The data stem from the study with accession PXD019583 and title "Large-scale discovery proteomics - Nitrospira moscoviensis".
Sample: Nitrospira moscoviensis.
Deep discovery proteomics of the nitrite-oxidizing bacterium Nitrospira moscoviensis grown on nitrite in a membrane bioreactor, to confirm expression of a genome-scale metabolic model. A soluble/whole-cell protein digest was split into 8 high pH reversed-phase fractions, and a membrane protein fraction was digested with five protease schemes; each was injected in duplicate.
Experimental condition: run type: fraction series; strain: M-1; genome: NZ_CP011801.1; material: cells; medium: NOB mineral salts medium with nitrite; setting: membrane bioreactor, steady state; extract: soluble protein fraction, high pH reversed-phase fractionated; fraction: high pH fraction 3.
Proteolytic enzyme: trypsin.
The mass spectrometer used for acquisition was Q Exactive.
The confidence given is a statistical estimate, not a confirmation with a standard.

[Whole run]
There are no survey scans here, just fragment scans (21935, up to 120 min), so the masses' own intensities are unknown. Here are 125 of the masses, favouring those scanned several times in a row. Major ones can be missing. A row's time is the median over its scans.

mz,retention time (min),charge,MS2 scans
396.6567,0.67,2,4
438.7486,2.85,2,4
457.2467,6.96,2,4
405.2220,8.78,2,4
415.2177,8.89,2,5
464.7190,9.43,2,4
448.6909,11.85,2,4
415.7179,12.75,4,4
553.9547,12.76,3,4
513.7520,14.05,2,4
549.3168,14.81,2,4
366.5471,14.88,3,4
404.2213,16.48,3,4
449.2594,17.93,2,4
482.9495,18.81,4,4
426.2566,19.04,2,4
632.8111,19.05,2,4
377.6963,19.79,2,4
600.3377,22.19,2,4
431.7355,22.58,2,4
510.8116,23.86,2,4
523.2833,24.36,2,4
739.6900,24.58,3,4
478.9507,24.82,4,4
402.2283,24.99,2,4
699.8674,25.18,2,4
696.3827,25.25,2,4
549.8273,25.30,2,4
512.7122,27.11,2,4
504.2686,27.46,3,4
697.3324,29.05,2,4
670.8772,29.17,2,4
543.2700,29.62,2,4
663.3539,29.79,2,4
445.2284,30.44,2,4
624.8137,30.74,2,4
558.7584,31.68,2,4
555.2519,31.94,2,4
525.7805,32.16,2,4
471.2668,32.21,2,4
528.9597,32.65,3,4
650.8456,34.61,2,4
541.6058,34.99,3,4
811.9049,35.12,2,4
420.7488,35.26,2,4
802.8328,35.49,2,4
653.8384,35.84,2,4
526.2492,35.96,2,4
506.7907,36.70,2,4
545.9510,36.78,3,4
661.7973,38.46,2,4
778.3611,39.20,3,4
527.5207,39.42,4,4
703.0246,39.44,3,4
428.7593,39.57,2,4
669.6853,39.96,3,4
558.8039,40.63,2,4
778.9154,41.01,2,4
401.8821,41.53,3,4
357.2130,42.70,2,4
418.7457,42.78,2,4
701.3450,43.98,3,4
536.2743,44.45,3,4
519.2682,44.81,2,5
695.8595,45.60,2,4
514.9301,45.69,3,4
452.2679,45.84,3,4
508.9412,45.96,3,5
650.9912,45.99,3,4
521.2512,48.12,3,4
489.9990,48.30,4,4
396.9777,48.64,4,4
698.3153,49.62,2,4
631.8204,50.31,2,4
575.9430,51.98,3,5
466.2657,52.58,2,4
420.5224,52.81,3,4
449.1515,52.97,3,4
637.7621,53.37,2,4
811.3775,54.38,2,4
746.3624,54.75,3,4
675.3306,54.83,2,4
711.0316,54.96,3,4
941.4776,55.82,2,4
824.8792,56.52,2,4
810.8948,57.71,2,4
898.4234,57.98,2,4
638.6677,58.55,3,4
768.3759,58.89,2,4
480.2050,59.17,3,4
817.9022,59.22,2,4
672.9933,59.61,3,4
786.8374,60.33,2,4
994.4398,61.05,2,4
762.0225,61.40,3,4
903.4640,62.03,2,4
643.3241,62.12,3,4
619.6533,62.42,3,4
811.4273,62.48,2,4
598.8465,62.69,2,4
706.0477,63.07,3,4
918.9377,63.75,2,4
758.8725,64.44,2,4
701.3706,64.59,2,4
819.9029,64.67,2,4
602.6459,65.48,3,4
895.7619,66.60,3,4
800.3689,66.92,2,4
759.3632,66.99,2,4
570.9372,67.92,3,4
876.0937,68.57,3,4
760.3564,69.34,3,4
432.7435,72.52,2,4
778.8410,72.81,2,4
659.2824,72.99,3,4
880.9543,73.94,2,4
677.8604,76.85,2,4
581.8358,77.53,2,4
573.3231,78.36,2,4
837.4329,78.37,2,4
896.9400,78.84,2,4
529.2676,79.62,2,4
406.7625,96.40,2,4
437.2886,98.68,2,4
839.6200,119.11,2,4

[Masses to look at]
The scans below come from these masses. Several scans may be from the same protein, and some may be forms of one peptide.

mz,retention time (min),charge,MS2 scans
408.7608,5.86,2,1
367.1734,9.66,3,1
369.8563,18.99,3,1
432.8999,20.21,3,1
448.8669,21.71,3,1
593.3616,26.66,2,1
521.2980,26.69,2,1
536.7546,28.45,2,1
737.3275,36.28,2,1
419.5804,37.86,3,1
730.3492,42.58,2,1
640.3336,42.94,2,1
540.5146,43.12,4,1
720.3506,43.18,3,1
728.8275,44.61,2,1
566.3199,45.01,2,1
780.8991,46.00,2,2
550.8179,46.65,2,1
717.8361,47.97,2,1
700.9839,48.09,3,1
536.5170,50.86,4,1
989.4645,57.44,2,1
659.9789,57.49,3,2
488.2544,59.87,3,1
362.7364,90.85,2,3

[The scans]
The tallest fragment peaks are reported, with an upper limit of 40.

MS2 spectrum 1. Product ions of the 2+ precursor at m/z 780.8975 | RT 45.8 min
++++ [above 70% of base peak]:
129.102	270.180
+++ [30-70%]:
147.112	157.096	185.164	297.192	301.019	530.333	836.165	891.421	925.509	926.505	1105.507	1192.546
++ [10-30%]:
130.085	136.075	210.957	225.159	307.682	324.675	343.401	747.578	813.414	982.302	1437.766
Peak assignments:
- y(1) +K, 147.112
- y(5), 530.333
- y(8) +MDD, 891.421
- y(10) +DV, 1105.507
- y(11) +S, 1192.546
- b(2) +GV, 157.096
- b(3) +L, 270.180
- y(1)-NH3, 130.085
- a(2), 129.102
- internal PAK, 297.192
Shortlist:
#1 GVLVSDVMDDSPAKK - high

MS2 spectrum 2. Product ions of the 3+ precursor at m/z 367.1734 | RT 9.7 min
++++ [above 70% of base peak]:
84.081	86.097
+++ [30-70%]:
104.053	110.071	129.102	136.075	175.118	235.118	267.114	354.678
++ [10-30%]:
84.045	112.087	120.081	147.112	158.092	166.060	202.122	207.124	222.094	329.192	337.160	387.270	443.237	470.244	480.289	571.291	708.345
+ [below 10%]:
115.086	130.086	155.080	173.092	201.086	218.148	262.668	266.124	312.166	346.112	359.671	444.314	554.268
Peak assignments:
- y(1) +R, 175.118
- y(3) +PG, 329.192
- y(4) +N, 443.237
- y(5) +Q, 571.291
- y(6) +H, 708.345
- y(6)^2+, 354.678
- y(1)-NH3, 158.092
- y(3)-NH3, 312.166
- y(5)-NH3, 554.268
- a(2), 267.114
- internal PG, 155.080
- internal PH-CO, 207.124
- internal PH, 235.118
- internal HQ, 266.124
- Q-NH3 immonium, 84.045
- M immonium, 104.053
- H immonium, 110.071
- R-NH3 immonium, 112.087
- Y immonium, 136.075
Shortlist:
#1 MYPHQNPGR - high

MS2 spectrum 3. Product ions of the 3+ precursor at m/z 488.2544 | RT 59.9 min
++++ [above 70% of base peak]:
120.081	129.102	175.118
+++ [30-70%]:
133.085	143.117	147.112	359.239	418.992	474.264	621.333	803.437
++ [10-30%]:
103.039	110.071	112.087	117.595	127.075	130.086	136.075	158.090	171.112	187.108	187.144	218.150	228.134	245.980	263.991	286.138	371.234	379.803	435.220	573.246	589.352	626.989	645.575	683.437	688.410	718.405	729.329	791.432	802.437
Peak assignments:
- y(1) +R, 175.118
- y(3) +AL, 359.239
- y(4) +D, 474.264
- y(5) +F, 621.333
- y(7) +GL, 791.432
- b(5), 573.246
- b(7) +VG, 729.329
- y(1)-NH3, 158.090
- internal GEV, 286.138
- R-NH3 immonium, 112.087
- F immonium, 120.081
Shortlist:
#1 KEEGEVGLFDALR - high

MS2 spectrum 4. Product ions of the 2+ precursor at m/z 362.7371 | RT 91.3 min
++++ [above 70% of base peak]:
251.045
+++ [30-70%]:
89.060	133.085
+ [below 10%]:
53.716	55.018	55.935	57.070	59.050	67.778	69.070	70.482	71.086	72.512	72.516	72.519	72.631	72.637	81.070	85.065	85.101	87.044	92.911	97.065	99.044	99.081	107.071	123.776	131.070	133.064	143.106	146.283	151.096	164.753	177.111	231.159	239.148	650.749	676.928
Peak assignments: no ion series assigned
Shortlist: none found

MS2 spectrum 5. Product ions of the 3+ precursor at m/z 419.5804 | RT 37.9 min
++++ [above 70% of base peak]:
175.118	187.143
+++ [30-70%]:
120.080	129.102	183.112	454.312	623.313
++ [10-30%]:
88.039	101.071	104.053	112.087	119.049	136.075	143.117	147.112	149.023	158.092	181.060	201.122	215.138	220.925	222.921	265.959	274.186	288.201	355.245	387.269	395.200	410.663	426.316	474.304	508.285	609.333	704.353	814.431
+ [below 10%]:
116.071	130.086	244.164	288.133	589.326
Peak assignments:
- y(1) +R, 175.118
- y(2) +V, 274.186
- y(3) +L, 387.269
- y(4) +S, 474.304
- y(5) +D, 589.326
- y(6) +D, 704.353
- b(3) +RVV, 355.245
- b(4) +V, 454.312
- y(1)-NH3, 158.092
- b(2)-NH3^2+, 120.080
- a(4), 426.316
- D immonium, 88.039
- R-NH3 immonium, 112.087
Shortlist:
#1 RVVVVDDSLVR - high

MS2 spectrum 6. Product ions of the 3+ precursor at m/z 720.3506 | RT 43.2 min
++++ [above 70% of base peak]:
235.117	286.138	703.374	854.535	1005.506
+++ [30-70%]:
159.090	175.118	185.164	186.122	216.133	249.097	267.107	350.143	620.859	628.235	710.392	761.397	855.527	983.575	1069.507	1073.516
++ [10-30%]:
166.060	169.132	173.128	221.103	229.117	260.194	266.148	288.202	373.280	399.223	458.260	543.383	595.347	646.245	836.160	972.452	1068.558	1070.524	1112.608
Peak assignments:
- y(1) +R, 175.118
- y(2) +L, 288.202
- y(6), 710.392
- y(8) +M[+15.9949]D, 972.452
- y(9) +P, 1069.507
- b(3) +ADV, 286.138
- b(4) +I, 399.223
- y(9)-CH4SO, 1005.506
- b(10)-NH3, 1073.516
Shortlist:
#1 ADVIVEYDGKPM[+15.9949]DSPTHLR - fairly high

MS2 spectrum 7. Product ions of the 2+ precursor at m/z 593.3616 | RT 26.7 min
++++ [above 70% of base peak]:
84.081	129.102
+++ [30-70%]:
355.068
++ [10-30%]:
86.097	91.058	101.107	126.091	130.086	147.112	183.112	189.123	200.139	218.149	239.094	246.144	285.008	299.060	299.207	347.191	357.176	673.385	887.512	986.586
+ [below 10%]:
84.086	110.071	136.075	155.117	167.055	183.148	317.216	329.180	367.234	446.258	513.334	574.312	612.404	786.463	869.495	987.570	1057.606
Peak assignments:
- y(1) +K, 147.112
- y(2) +A, 218.149
- y(3) +V, 317.216
- y(4) +E, 446.258
- y(5) +Q, 574.312
- y(6) +V, 673.385
- y(7) +L, 786.463
- y(8) +T, 887.512
- y(9) +V, 986.586
- y(10) +A, 1057.606
- b(2) +KA, 200.139
- b(3) +V, 299.207
- b(5) +TL, 513.334
- b(6) +V, 612.404
- b(8) +QE, 869.495
- y(1)-H2O, 129.102
- y(1)-NH3, 130.086
- b(2)-NH3, 183.112
- a(1), 101.107
- internal VQE, 357.176
- K-NH3 immonium, 84.081
- L/I immonium, 86.097
Shortlist:
#1 KAVTLVQEVAK - high

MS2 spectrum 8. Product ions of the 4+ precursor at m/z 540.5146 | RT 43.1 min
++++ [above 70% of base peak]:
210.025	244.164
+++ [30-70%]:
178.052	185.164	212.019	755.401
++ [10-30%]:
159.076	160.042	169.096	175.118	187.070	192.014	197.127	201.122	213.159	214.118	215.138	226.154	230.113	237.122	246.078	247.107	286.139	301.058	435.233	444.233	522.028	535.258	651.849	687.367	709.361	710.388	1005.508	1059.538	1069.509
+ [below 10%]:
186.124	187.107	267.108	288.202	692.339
Same neutral mass as scan 6, at another charge and at about the same time. Recurring here: that scan's b(3), y(1), y(2), y(6) and y(9).
Peak assignments:
- y(1) +R, 175.118
- y(2) +L, 288.202
- y(6), 710.388
- y(9) +PM[+15.9949]D, 1069.509
- y(9)^2+, 535.258
- b(2) +AD, 187.070
- b(3) +V, 286.139
- y(9)-CH4SO, 1005.508
- a(2), 159.076
Shortlist:
#1 ADVIVEYDGKPM[+15.9949]DSPTHLR - fairly high

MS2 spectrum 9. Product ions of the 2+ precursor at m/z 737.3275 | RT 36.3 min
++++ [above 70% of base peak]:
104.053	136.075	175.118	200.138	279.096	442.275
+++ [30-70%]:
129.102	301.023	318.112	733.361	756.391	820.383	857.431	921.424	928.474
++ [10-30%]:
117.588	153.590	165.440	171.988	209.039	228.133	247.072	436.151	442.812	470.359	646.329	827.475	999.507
Peak assignments:
- y(1) +R, 175.118
- y(5), 646.329
- y(6) +S, 733.361
- b(2) +YD, 279.096
- y(7)-CH4SO, 756.391
- y(9)-CH4SO, 928.474
- internal DMA, 318.112
- M immonium, 104.053
- Y immonium, 136.075
Shortlist:
#1 YDMAATSSPVM[+15.9949]QR via the M+1 peak - fairly high

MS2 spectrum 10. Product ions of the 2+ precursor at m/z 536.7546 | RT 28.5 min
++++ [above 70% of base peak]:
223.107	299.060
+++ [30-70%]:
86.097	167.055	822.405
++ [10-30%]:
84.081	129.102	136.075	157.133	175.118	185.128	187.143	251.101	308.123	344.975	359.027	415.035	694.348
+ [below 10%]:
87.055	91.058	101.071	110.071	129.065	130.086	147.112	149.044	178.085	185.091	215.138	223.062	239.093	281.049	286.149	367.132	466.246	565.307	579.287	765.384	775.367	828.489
Peak assignments:
- y(1) +R, 175.118
- y(4) +VYQ, 565.307
- y(5) +E, 694.348
- y(6) +A, 765.384
- y(7) +G, 822.405
- b(2) +SY, 251.101
- b(3) +G, 308.123
- y(2)-NH3, 286.149
- a(2), 223.107
- Q immonium, 101.071
- Y immonium, 136.075
Shortlist:
#1 SYGAEVYQR - high

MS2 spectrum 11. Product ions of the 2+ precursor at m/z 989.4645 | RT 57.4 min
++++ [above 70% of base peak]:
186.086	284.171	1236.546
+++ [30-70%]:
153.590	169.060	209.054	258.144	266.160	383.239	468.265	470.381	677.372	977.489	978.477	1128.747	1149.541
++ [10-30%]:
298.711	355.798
Peak assignments:
- y(2) +HK, 284.171
- y(3) +V, 383.239
- y(5) +FF, 677.372
- y(8) +GDQ, 977.489
- y(10) +GD, 1149.541
- y(11) +S, 1236.546
- b(2) +GQ, 186.086
- y(2)-H2O, 266.160
- b(2)-NH3, 169.060
- internal SGI, 258.144
Shortlist:
#1 GQEASGIVSGDGDQFFVHK - fairly high

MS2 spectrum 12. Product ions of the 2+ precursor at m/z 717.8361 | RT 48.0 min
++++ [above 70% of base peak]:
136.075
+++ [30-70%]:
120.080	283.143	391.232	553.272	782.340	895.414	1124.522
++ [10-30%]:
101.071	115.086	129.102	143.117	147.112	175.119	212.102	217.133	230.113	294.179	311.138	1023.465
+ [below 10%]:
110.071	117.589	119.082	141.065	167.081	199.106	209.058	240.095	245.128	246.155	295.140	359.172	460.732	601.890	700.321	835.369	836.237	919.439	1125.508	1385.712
Peak assignments:
- y(1) +R, 175.119
- y(4) +SYQ, 553.272
- y(6) +ND, 782.340
- y(9) +TQL, 1124.522
- b(2) +YF, 311.138
- a(2), 283.143
- internal TQ-H2O, 212.102
- internal TQ, 230.113
- Q immonium, 101.071
- F immonium, 120.080
- Y immonium, 136.075
Shortlist:
#1 YFTQLNDSYQR - high

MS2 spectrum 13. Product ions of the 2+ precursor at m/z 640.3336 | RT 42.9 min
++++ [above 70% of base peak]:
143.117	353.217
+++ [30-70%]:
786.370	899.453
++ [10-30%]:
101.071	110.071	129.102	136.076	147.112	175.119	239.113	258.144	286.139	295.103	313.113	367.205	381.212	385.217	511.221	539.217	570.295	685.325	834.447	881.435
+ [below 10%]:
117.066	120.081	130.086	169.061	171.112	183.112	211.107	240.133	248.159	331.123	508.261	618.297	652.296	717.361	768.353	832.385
Peak assignments:
- y(1) +K, 147.112
- y(2) +T, 248.159
- y(3) +H, 385.217
- y(5) +NA, 570.295
- y(6) +D, 685.325
- y(7) +T, 786.370
- y(8) +I, 899.453
- b(2) +[-17.0265]-QV, 211.107
- b(4) +GI, 381.212
- y(1)-H2O, 129.102
- y(1)-NH3, 130.086
- y(3)-H2O, 367.205
- y(7)-H2O, 768.353
- y(8)-H2O, 881.435
- a(2), 183.112
- a(3), 240.133
- a(4), 353.217
- internal GI-CO, 143.117
- internal GI, 171.112
- internal HT, 239.113
- internal TDN-H2O, 313.113
- internal TDN, 331.123
- Q immonium, 101.071
- H immonium, 110.071
Shortlist:
#1 [-17.0265]-QVGIITDNAHTK - high

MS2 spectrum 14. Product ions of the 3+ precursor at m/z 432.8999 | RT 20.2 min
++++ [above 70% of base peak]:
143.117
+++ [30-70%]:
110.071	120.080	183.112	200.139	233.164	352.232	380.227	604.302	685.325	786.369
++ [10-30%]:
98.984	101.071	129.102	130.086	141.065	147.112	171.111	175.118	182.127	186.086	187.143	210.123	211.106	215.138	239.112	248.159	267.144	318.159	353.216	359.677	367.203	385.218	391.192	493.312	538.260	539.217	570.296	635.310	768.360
Against scan 13, the neutral mass is about 17.03 Da heavier. The peaks in common include that scan's y(1), y(2), y(3), y(5), y(6) and y(7).
Peak assignments:
- y(1) +K, 147.112
- y(2) +T, 248.159
- y(3) +H, 385.218
- y(5) +NA, 570.296
- y(6) +D, 685.325
- y(7) +T, 786.369
- y(1)-H2O, 129.102
- y(1)-NH3, 130.086
- y(3)-H2O, 367.203
- y(7)-H2O, 768.360
- b(2)-H2O, 210.123
- b(2)-NH3, 211.106
- b(3)-H2O, 267.144
- b(4)-H2O, 380.227
- b(5)-H2O, 493.312
- a(1), 101.071
- a(2), 200.139
- internal GI-CO, 143.117
- internal GI, 171.111
- internal NA, 186.086
- internal IT-CO, 187.143
- internal IT, 215.138
- internal HT, 239.112
- H immonium, 110.071
Shortlist:
#1 QVGIITDNAHTK - high

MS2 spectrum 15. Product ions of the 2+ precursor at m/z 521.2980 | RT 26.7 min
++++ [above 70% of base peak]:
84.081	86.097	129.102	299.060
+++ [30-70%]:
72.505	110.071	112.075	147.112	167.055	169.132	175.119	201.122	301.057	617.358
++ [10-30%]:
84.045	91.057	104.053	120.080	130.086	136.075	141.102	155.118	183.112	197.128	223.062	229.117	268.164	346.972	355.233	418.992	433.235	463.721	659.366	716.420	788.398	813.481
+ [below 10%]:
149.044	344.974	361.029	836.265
Peak assignments: no ion series assigned
Shortlist: none found

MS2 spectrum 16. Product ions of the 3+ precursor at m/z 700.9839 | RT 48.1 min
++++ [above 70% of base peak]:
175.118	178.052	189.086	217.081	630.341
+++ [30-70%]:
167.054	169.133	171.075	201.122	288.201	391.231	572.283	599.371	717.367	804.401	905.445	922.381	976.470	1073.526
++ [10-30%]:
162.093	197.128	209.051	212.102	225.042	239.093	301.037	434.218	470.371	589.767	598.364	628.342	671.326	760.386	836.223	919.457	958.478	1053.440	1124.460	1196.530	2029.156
Peak assignments:
- y(1) +R, 175.118
- y(3) +MQ, 434.218
- y(5) +PV, 630.341
- y(6) +S, 717.367
- y(7) +S, 804.401
- y(8) +T, 905.445
- y(9) +A, 976.470
- b(2) +SE, 217.081
- b(8), 922.381
- b(9) +M, 1053.440
- b(10) +A, 1124.460
- y(9)-H2O, 958.478
- a(2), 189.086
- internal PV-CO, 169.133
- internal PV, 197.128
Shortlist:
#1 SEVDGRYDMAATSSPVMQR via the M+1 peak - high

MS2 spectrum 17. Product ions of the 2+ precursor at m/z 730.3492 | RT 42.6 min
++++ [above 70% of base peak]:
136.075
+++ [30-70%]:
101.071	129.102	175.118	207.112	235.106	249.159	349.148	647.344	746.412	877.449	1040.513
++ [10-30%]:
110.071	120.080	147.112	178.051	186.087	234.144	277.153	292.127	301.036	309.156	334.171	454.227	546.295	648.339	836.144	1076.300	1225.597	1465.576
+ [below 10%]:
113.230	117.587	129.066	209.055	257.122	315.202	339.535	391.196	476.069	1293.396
Peak assignments:
- y(1) +R, 175.118
- y(5), 546.295
- y(6) +T, 647.344
- y(7) +V, 746.412
- y(8) +M, 877.449
- y(9) +Y, 1040.513
- y(11) +GQ, 1225.597
- b(2) +YA, 235.106
- b(3) +G, 292.127
- a(2), 207.112
- internal AG, 129.066
- internal GQ, 186.087
- internal AGQ, 257.122
- internal GQY, 349.148
- Q immonium, 101.071
- Y immonium, 136.075
Shortlist:
#1 YAGQYMVTATQAR - high

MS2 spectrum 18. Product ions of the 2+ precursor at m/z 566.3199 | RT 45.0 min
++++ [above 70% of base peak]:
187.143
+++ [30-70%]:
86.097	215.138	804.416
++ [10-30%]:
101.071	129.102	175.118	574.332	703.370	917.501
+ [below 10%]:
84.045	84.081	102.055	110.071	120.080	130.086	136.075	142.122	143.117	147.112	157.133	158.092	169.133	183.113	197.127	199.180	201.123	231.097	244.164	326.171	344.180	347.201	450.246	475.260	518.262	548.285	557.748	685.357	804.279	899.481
Peak assignments:
- y(1) +R, 175.118
- y(3) +TA, 347.201
- y(4) +Q, 475.260
- y(5) +V, 574.332
- y(6) +E, 703.370
- y(7) +T, 804.416
- y(8) +L, 917.501
- b(2) +TL, 215.138
- y(1)-NH3, 158.092
- y(6)-H2O, 685.357
- y(8)-H2O^2+, 450.246
- b(2)-H2O, 197.127
- a(2), 187.143
- internal TE, 231.097
- internal LTE-H2O, 326.171
- internal LTE, 344.180
- E-H2O immonium, 84.045
- L/I immonium, 86.097
- Q immonium, 101.071
- E immonium, 102.055
Shortlist:
#1 TLLTEVQTAR - high

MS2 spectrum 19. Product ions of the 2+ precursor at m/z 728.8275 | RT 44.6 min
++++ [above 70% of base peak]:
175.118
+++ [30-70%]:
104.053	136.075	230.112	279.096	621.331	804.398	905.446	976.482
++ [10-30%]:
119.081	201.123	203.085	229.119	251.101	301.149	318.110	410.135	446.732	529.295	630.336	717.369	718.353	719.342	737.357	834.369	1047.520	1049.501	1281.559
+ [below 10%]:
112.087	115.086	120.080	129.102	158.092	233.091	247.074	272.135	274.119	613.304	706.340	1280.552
Peak assignments:
- y(1) +R, 175.118
- y(5), 630.336
- y(6) +S, 717.369
- y(7) +S, 804.398
- y(8) +T, 905.446
- y(9) +A, 976.482
- y(10) +A, 1047.520
- b(2) +YD, 279.096
- b(3) +M, 410.135
- y(1)-NH3, 158.092
- y(5)-NH3, 613.304
- a(2), 251.101
- internal MA, 203.085
- internal DM, 247.074
- internal MAA, 274.119
- internal DMA, 318.110
- M immonium, 104.053
- R-NH3 immonium, 112.087
- Y immonium, 136.075
Shortlist:
#1 YDMAATSSPVMQR - high

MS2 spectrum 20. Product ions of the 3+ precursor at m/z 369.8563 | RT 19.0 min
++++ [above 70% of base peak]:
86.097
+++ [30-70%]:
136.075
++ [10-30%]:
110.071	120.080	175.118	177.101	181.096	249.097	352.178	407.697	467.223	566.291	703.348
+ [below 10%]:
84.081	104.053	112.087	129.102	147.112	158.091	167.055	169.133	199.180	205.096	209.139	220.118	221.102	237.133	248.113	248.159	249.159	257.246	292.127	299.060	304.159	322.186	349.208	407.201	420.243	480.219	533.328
Peak assignments:
- y(1) +R, 175.118
- y(2) +E, 304.159
- y(3) +Y, 467.223
- y(4) +V, 566.291
- y(5) +H, 703.348
- y(5)^2+, 352.178
- y(1)-NH3, 158.091
- y(6)-H2O^2+, 407.201
- y(6)-NH3^2+, 407.697
- a(2), 249.159
- internal HV-CO, 209.139
- internal HV, 237.133
- internal YQ, 292.127
- L/I immonium, 86.097
- H immonium, 110.071
- R-NH3 immonium, 112.087
- Y immonium, 136.075
Shortlist:
#1 LYQHVYER - high

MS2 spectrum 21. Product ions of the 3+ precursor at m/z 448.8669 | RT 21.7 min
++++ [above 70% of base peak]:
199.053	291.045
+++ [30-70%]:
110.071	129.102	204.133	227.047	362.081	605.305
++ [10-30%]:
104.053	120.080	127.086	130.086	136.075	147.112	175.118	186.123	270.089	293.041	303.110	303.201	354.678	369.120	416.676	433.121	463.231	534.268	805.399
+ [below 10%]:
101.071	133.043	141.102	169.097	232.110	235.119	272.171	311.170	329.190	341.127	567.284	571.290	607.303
Compared with scan 2, this peptide measures about 245.08 Da heavier. Shared peaks include that scan's y(1), y(3), y(5) and y(6)^2+.
Peak assignments:
- y(1) +R, 175.118
- y(3) +PG, 329.190
- y(5) +QN, 571.290
- y(6)^2+ +H, 354.678
- y(7) +P, 805.399
- Q immonium, 101.071
- M immonium, 104.053
- H immonium, 110.071
- Y immonium, 136.075
Shortlist:
#1 MNMYPHQNPGR - high

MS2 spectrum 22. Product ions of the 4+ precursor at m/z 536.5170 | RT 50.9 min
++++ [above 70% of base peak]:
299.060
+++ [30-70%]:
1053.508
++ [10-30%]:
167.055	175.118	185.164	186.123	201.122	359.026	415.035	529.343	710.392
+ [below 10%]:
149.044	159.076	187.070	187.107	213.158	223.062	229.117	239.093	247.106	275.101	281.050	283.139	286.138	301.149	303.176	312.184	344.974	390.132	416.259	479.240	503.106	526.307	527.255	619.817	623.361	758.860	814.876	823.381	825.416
Compared with scan 8, the neutral mass is about 15.99 Da lighter. The peaks in common include that scan's b(2), b(3), y(1) and y(6). Shifted by that mass, divided by the ion's charge: scan 8's y(9) to 1053.508, y(9)^2+ to 527.255.
Peak assignments:
- y(1) +R, 175.118
- y(4) +THL, 526.307
- y(5) +P, 623.361
- y(5)^2+, 312.184
- y(6) +S, 710.392
- y(7) +D, 825.416
- y(9) +PM, 1053.508
- y(9)^2+, 527.255
- y(11)^2+ +GK, 619.817
- y(13)^2+ +YD, 758.860
- y(14)^2+ +E, 823.381
- b(2) +AD, 187.070
- b(3) +V, 286.138
- y(5)-H2O^2+, 303.176
- y(14)-NH3^2+, 814.876
- a(2), 159.076
- internal DGK, 301.149
Shortlist:
#1 ADVIVEYDGKPMDSPTHLR - high

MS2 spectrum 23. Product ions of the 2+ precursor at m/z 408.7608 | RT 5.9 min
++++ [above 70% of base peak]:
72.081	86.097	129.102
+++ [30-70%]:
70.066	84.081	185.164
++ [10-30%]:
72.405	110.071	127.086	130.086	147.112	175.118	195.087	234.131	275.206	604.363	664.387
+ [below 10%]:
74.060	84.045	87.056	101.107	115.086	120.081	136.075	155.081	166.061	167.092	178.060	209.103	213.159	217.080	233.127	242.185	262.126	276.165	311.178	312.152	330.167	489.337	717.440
Peak assignments:
- y(1) +K, 147.112
- y(2) +K, 275.206
- y(4) +TL, 489.337
- y(5) +D, 604.363
- y(6) +I, 717.440
- b(2) +VI, 213.159
- y(1)-H2O, 129.102
- y(1)-NH3, 130.086
- a(2), 185.164
- internal DT, 217.080
- internal LK, 242.185
- internal IDT-H2O, 312.152
- internal IDT, 330.167
- V immonium, 72.081
- T immonium, 74.060
- K-NH3 immonium, 84.081
- L/I immonium, 86.097
- K immonium, 101.107
Shortlist:
#1 VIDTLKK - high

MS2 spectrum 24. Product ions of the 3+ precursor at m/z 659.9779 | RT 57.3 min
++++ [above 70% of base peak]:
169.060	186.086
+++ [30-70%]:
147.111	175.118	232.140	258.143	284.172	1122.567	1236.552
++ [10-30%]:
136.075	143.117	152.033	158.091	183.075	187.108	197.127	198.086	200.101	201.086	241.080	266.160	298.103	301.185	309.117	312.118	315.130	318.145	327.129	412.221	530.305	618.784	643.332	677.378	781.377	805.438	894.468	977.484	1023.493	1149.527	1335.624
The same neutral mass as scan 11, at another charge and at about the same time. Recurring here: scan 11's b(2), y(2), y(5), y(8), y(10) and y(11).
Peak assignments:
- y(1) +K, 147.111
- y(2) +H, 284.172
- y(4) +FV, 530.305
- y(5) +F, 677.378
- y(6) +Q, 805.438
- y(8) +GD, 977.484
- y(10) +GD, 1149.527
- y(11) +S, 1236.552
- y(11)^2+, 618.784
- y(12) +V, 1335.624
- b(2) +GQ, 186.086
- b(3) +E, 315.130
- y(2)-H2O, 266.160
- b(2)-NH3, 169.060
- b(3)-NH3, 298.103
- a(2), 158.091
- internal EA-H2O, 183.075
- internal VS, 187.108
- internal EA, 201.086
- internal SGI, 258.143
Shortlist:
#1 GQEASGIVSGDGDQFFVHK - high

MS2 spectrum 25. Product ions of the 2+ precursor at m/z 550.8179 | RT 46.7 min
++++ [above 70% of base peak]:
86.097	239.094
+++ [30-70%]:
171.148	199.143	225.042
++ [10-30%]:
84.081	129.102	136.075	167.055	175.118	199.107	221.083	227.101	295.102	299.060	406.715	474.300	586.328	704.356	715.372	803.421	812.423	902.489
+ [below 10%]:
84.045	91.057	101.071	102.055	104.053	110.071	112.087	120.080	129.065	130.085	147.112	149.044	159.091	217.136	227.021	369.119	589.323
Against scan 5, this peptide measures about 156.10 Da lighter. Shared peaks include scan 5's y(1), y(4), y(5) and y(6). Moved by the same mass: that scan's b(3) to 199.143 (b(2) here).
Peak assignments:
- y(1) +R, 175.118
- y(4) +SLV, 474.300
- y(5) +D, 589.323
- y(6) +D, 704.356
- y(7) +V, 803.421
- y(8) +V, 902.489
- b(2) +VV, 199.143
- a(2), 171.148
- L/I immonium, 86.097
- R-NH3 immonium, 112.087
Shortlist:
#1 VVVVDDSLVR - high

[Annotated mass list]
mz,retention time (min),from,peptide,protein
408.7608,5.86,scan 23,VIDTLKK,atoC
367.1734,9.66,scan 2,MYPHQNPGR,Putative periplasmic serine endoprotease DegP-like (A0A0K2GG75)
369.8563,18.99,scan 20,LYQHVYER,Uncharacterized protein (A0A0K2GGQ1)
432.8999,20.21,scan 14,QVGIITDNAHTK,lysC
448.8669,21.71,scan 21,MNMYPHQNPGR,Putative periplasmic serine endoprotease DegP-like (A0A0K2GG75)
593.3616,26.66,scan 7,KAVTLVQEVAK,lysC
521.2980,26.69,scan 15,no label,-
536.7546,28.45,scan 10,SYGAEVYQR,Uncharacterized protein (A0A0K2GGQ1)
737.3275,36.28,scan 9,YDMAATSSPVM[+15.9949]QR via the M+1 peak,atoC
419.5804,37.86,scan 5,RVVVVDDSLVR,purF
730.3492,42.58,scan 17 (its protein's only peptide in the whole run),YAGQYMVTATQAR,yrdA (rests on one peptide)
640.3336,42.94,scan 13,[-17.0265]-QVGIITDNAHTK,lysC
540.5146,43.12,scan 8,ADVIVEYDGKPM[+15.9949]DSPTHLR,Putative periplasmic serine endoprotease DegP-like (A0A0K2GG75)
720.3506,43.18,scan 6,ADVIVEYDGKPM[+15.9949]DSPTHLR,Putative periplasmic serine endoprotease DegP-like (A0A0K2GG75)
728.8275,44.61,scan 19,YDMAATSSPVMQR,atoC
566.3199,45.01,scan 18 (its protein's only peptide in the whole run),TLLTEVQTAR,rpoD (rests on one peptide)
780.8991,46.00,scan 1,GVLVSDVMDDSPAKK,Putative periplasmic serine endoprotease DegP-like (A0A0K2GG75)
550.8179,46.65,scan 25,VVVVDDSLVR,purF
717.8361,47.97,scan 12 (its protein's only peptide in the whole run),YFTQLNDSYQR,CMP/dCMP-type deaminase domain-containing protein (A0A0K2G9Z9) (rests on one peptide)
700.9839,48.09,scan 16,SEVDGRYDMAATSSPVMQR via the M+1 peak,atoC
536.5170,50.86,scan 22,ADVIVEYDGKPMDSPTHLR,Putative periplasmic serine endoprotease DegP-like (A0A0K2GG75)
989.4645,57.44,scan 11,GQEASGIVSGDGDQFFVHK,purF
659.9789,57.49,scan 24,GQEASGIVSGDGDQFFVHK,purF
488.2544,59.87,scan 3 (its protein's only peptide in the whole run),KEEGEVGLFDALR,HTH cro/C1-type domain-containing protein (A0A0K2GEZ4) (rests on one peptide)
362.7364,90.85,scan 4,no label,-

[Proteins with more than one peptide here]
- Scans 1, 2, 6, 8, 21 and 22: 4 peptides of Putative periplasmic serine endoprotease DegP-like (NITMOv2_3472, A0A0K2GG75). These scans cover residues 1-11, 330-344 and 350-368 of its 513 residues.
- Scans 5, 11, 24 and 25: 3 peptides of Amidophosphoribosyltransferase (purF, A0A0K2GAX0). These scans cover residues 43-61 and 356-366 of its 476 residues.
- Scans 7, 13 and 14: 2 peptides of Aspartokinase (lysC, A0A0K2GIY5). These scans cover residues 99-110 and 316-326 of its 406 residues.
- Scans 9, 16, 19 and 23: 3 peptides of Acetoacetate metabolism regulatory protein AtoC (atoC, A0A0K2GID8). These scans cover residues 132-157 of its 451 residues.
- Scans 10 and 20: 2 peptides of Uncharacterized protein (NITMOv2_3622, A0A0K2GGQ1). These scans cover residues 52-60 and 549-556 of its 593 residues.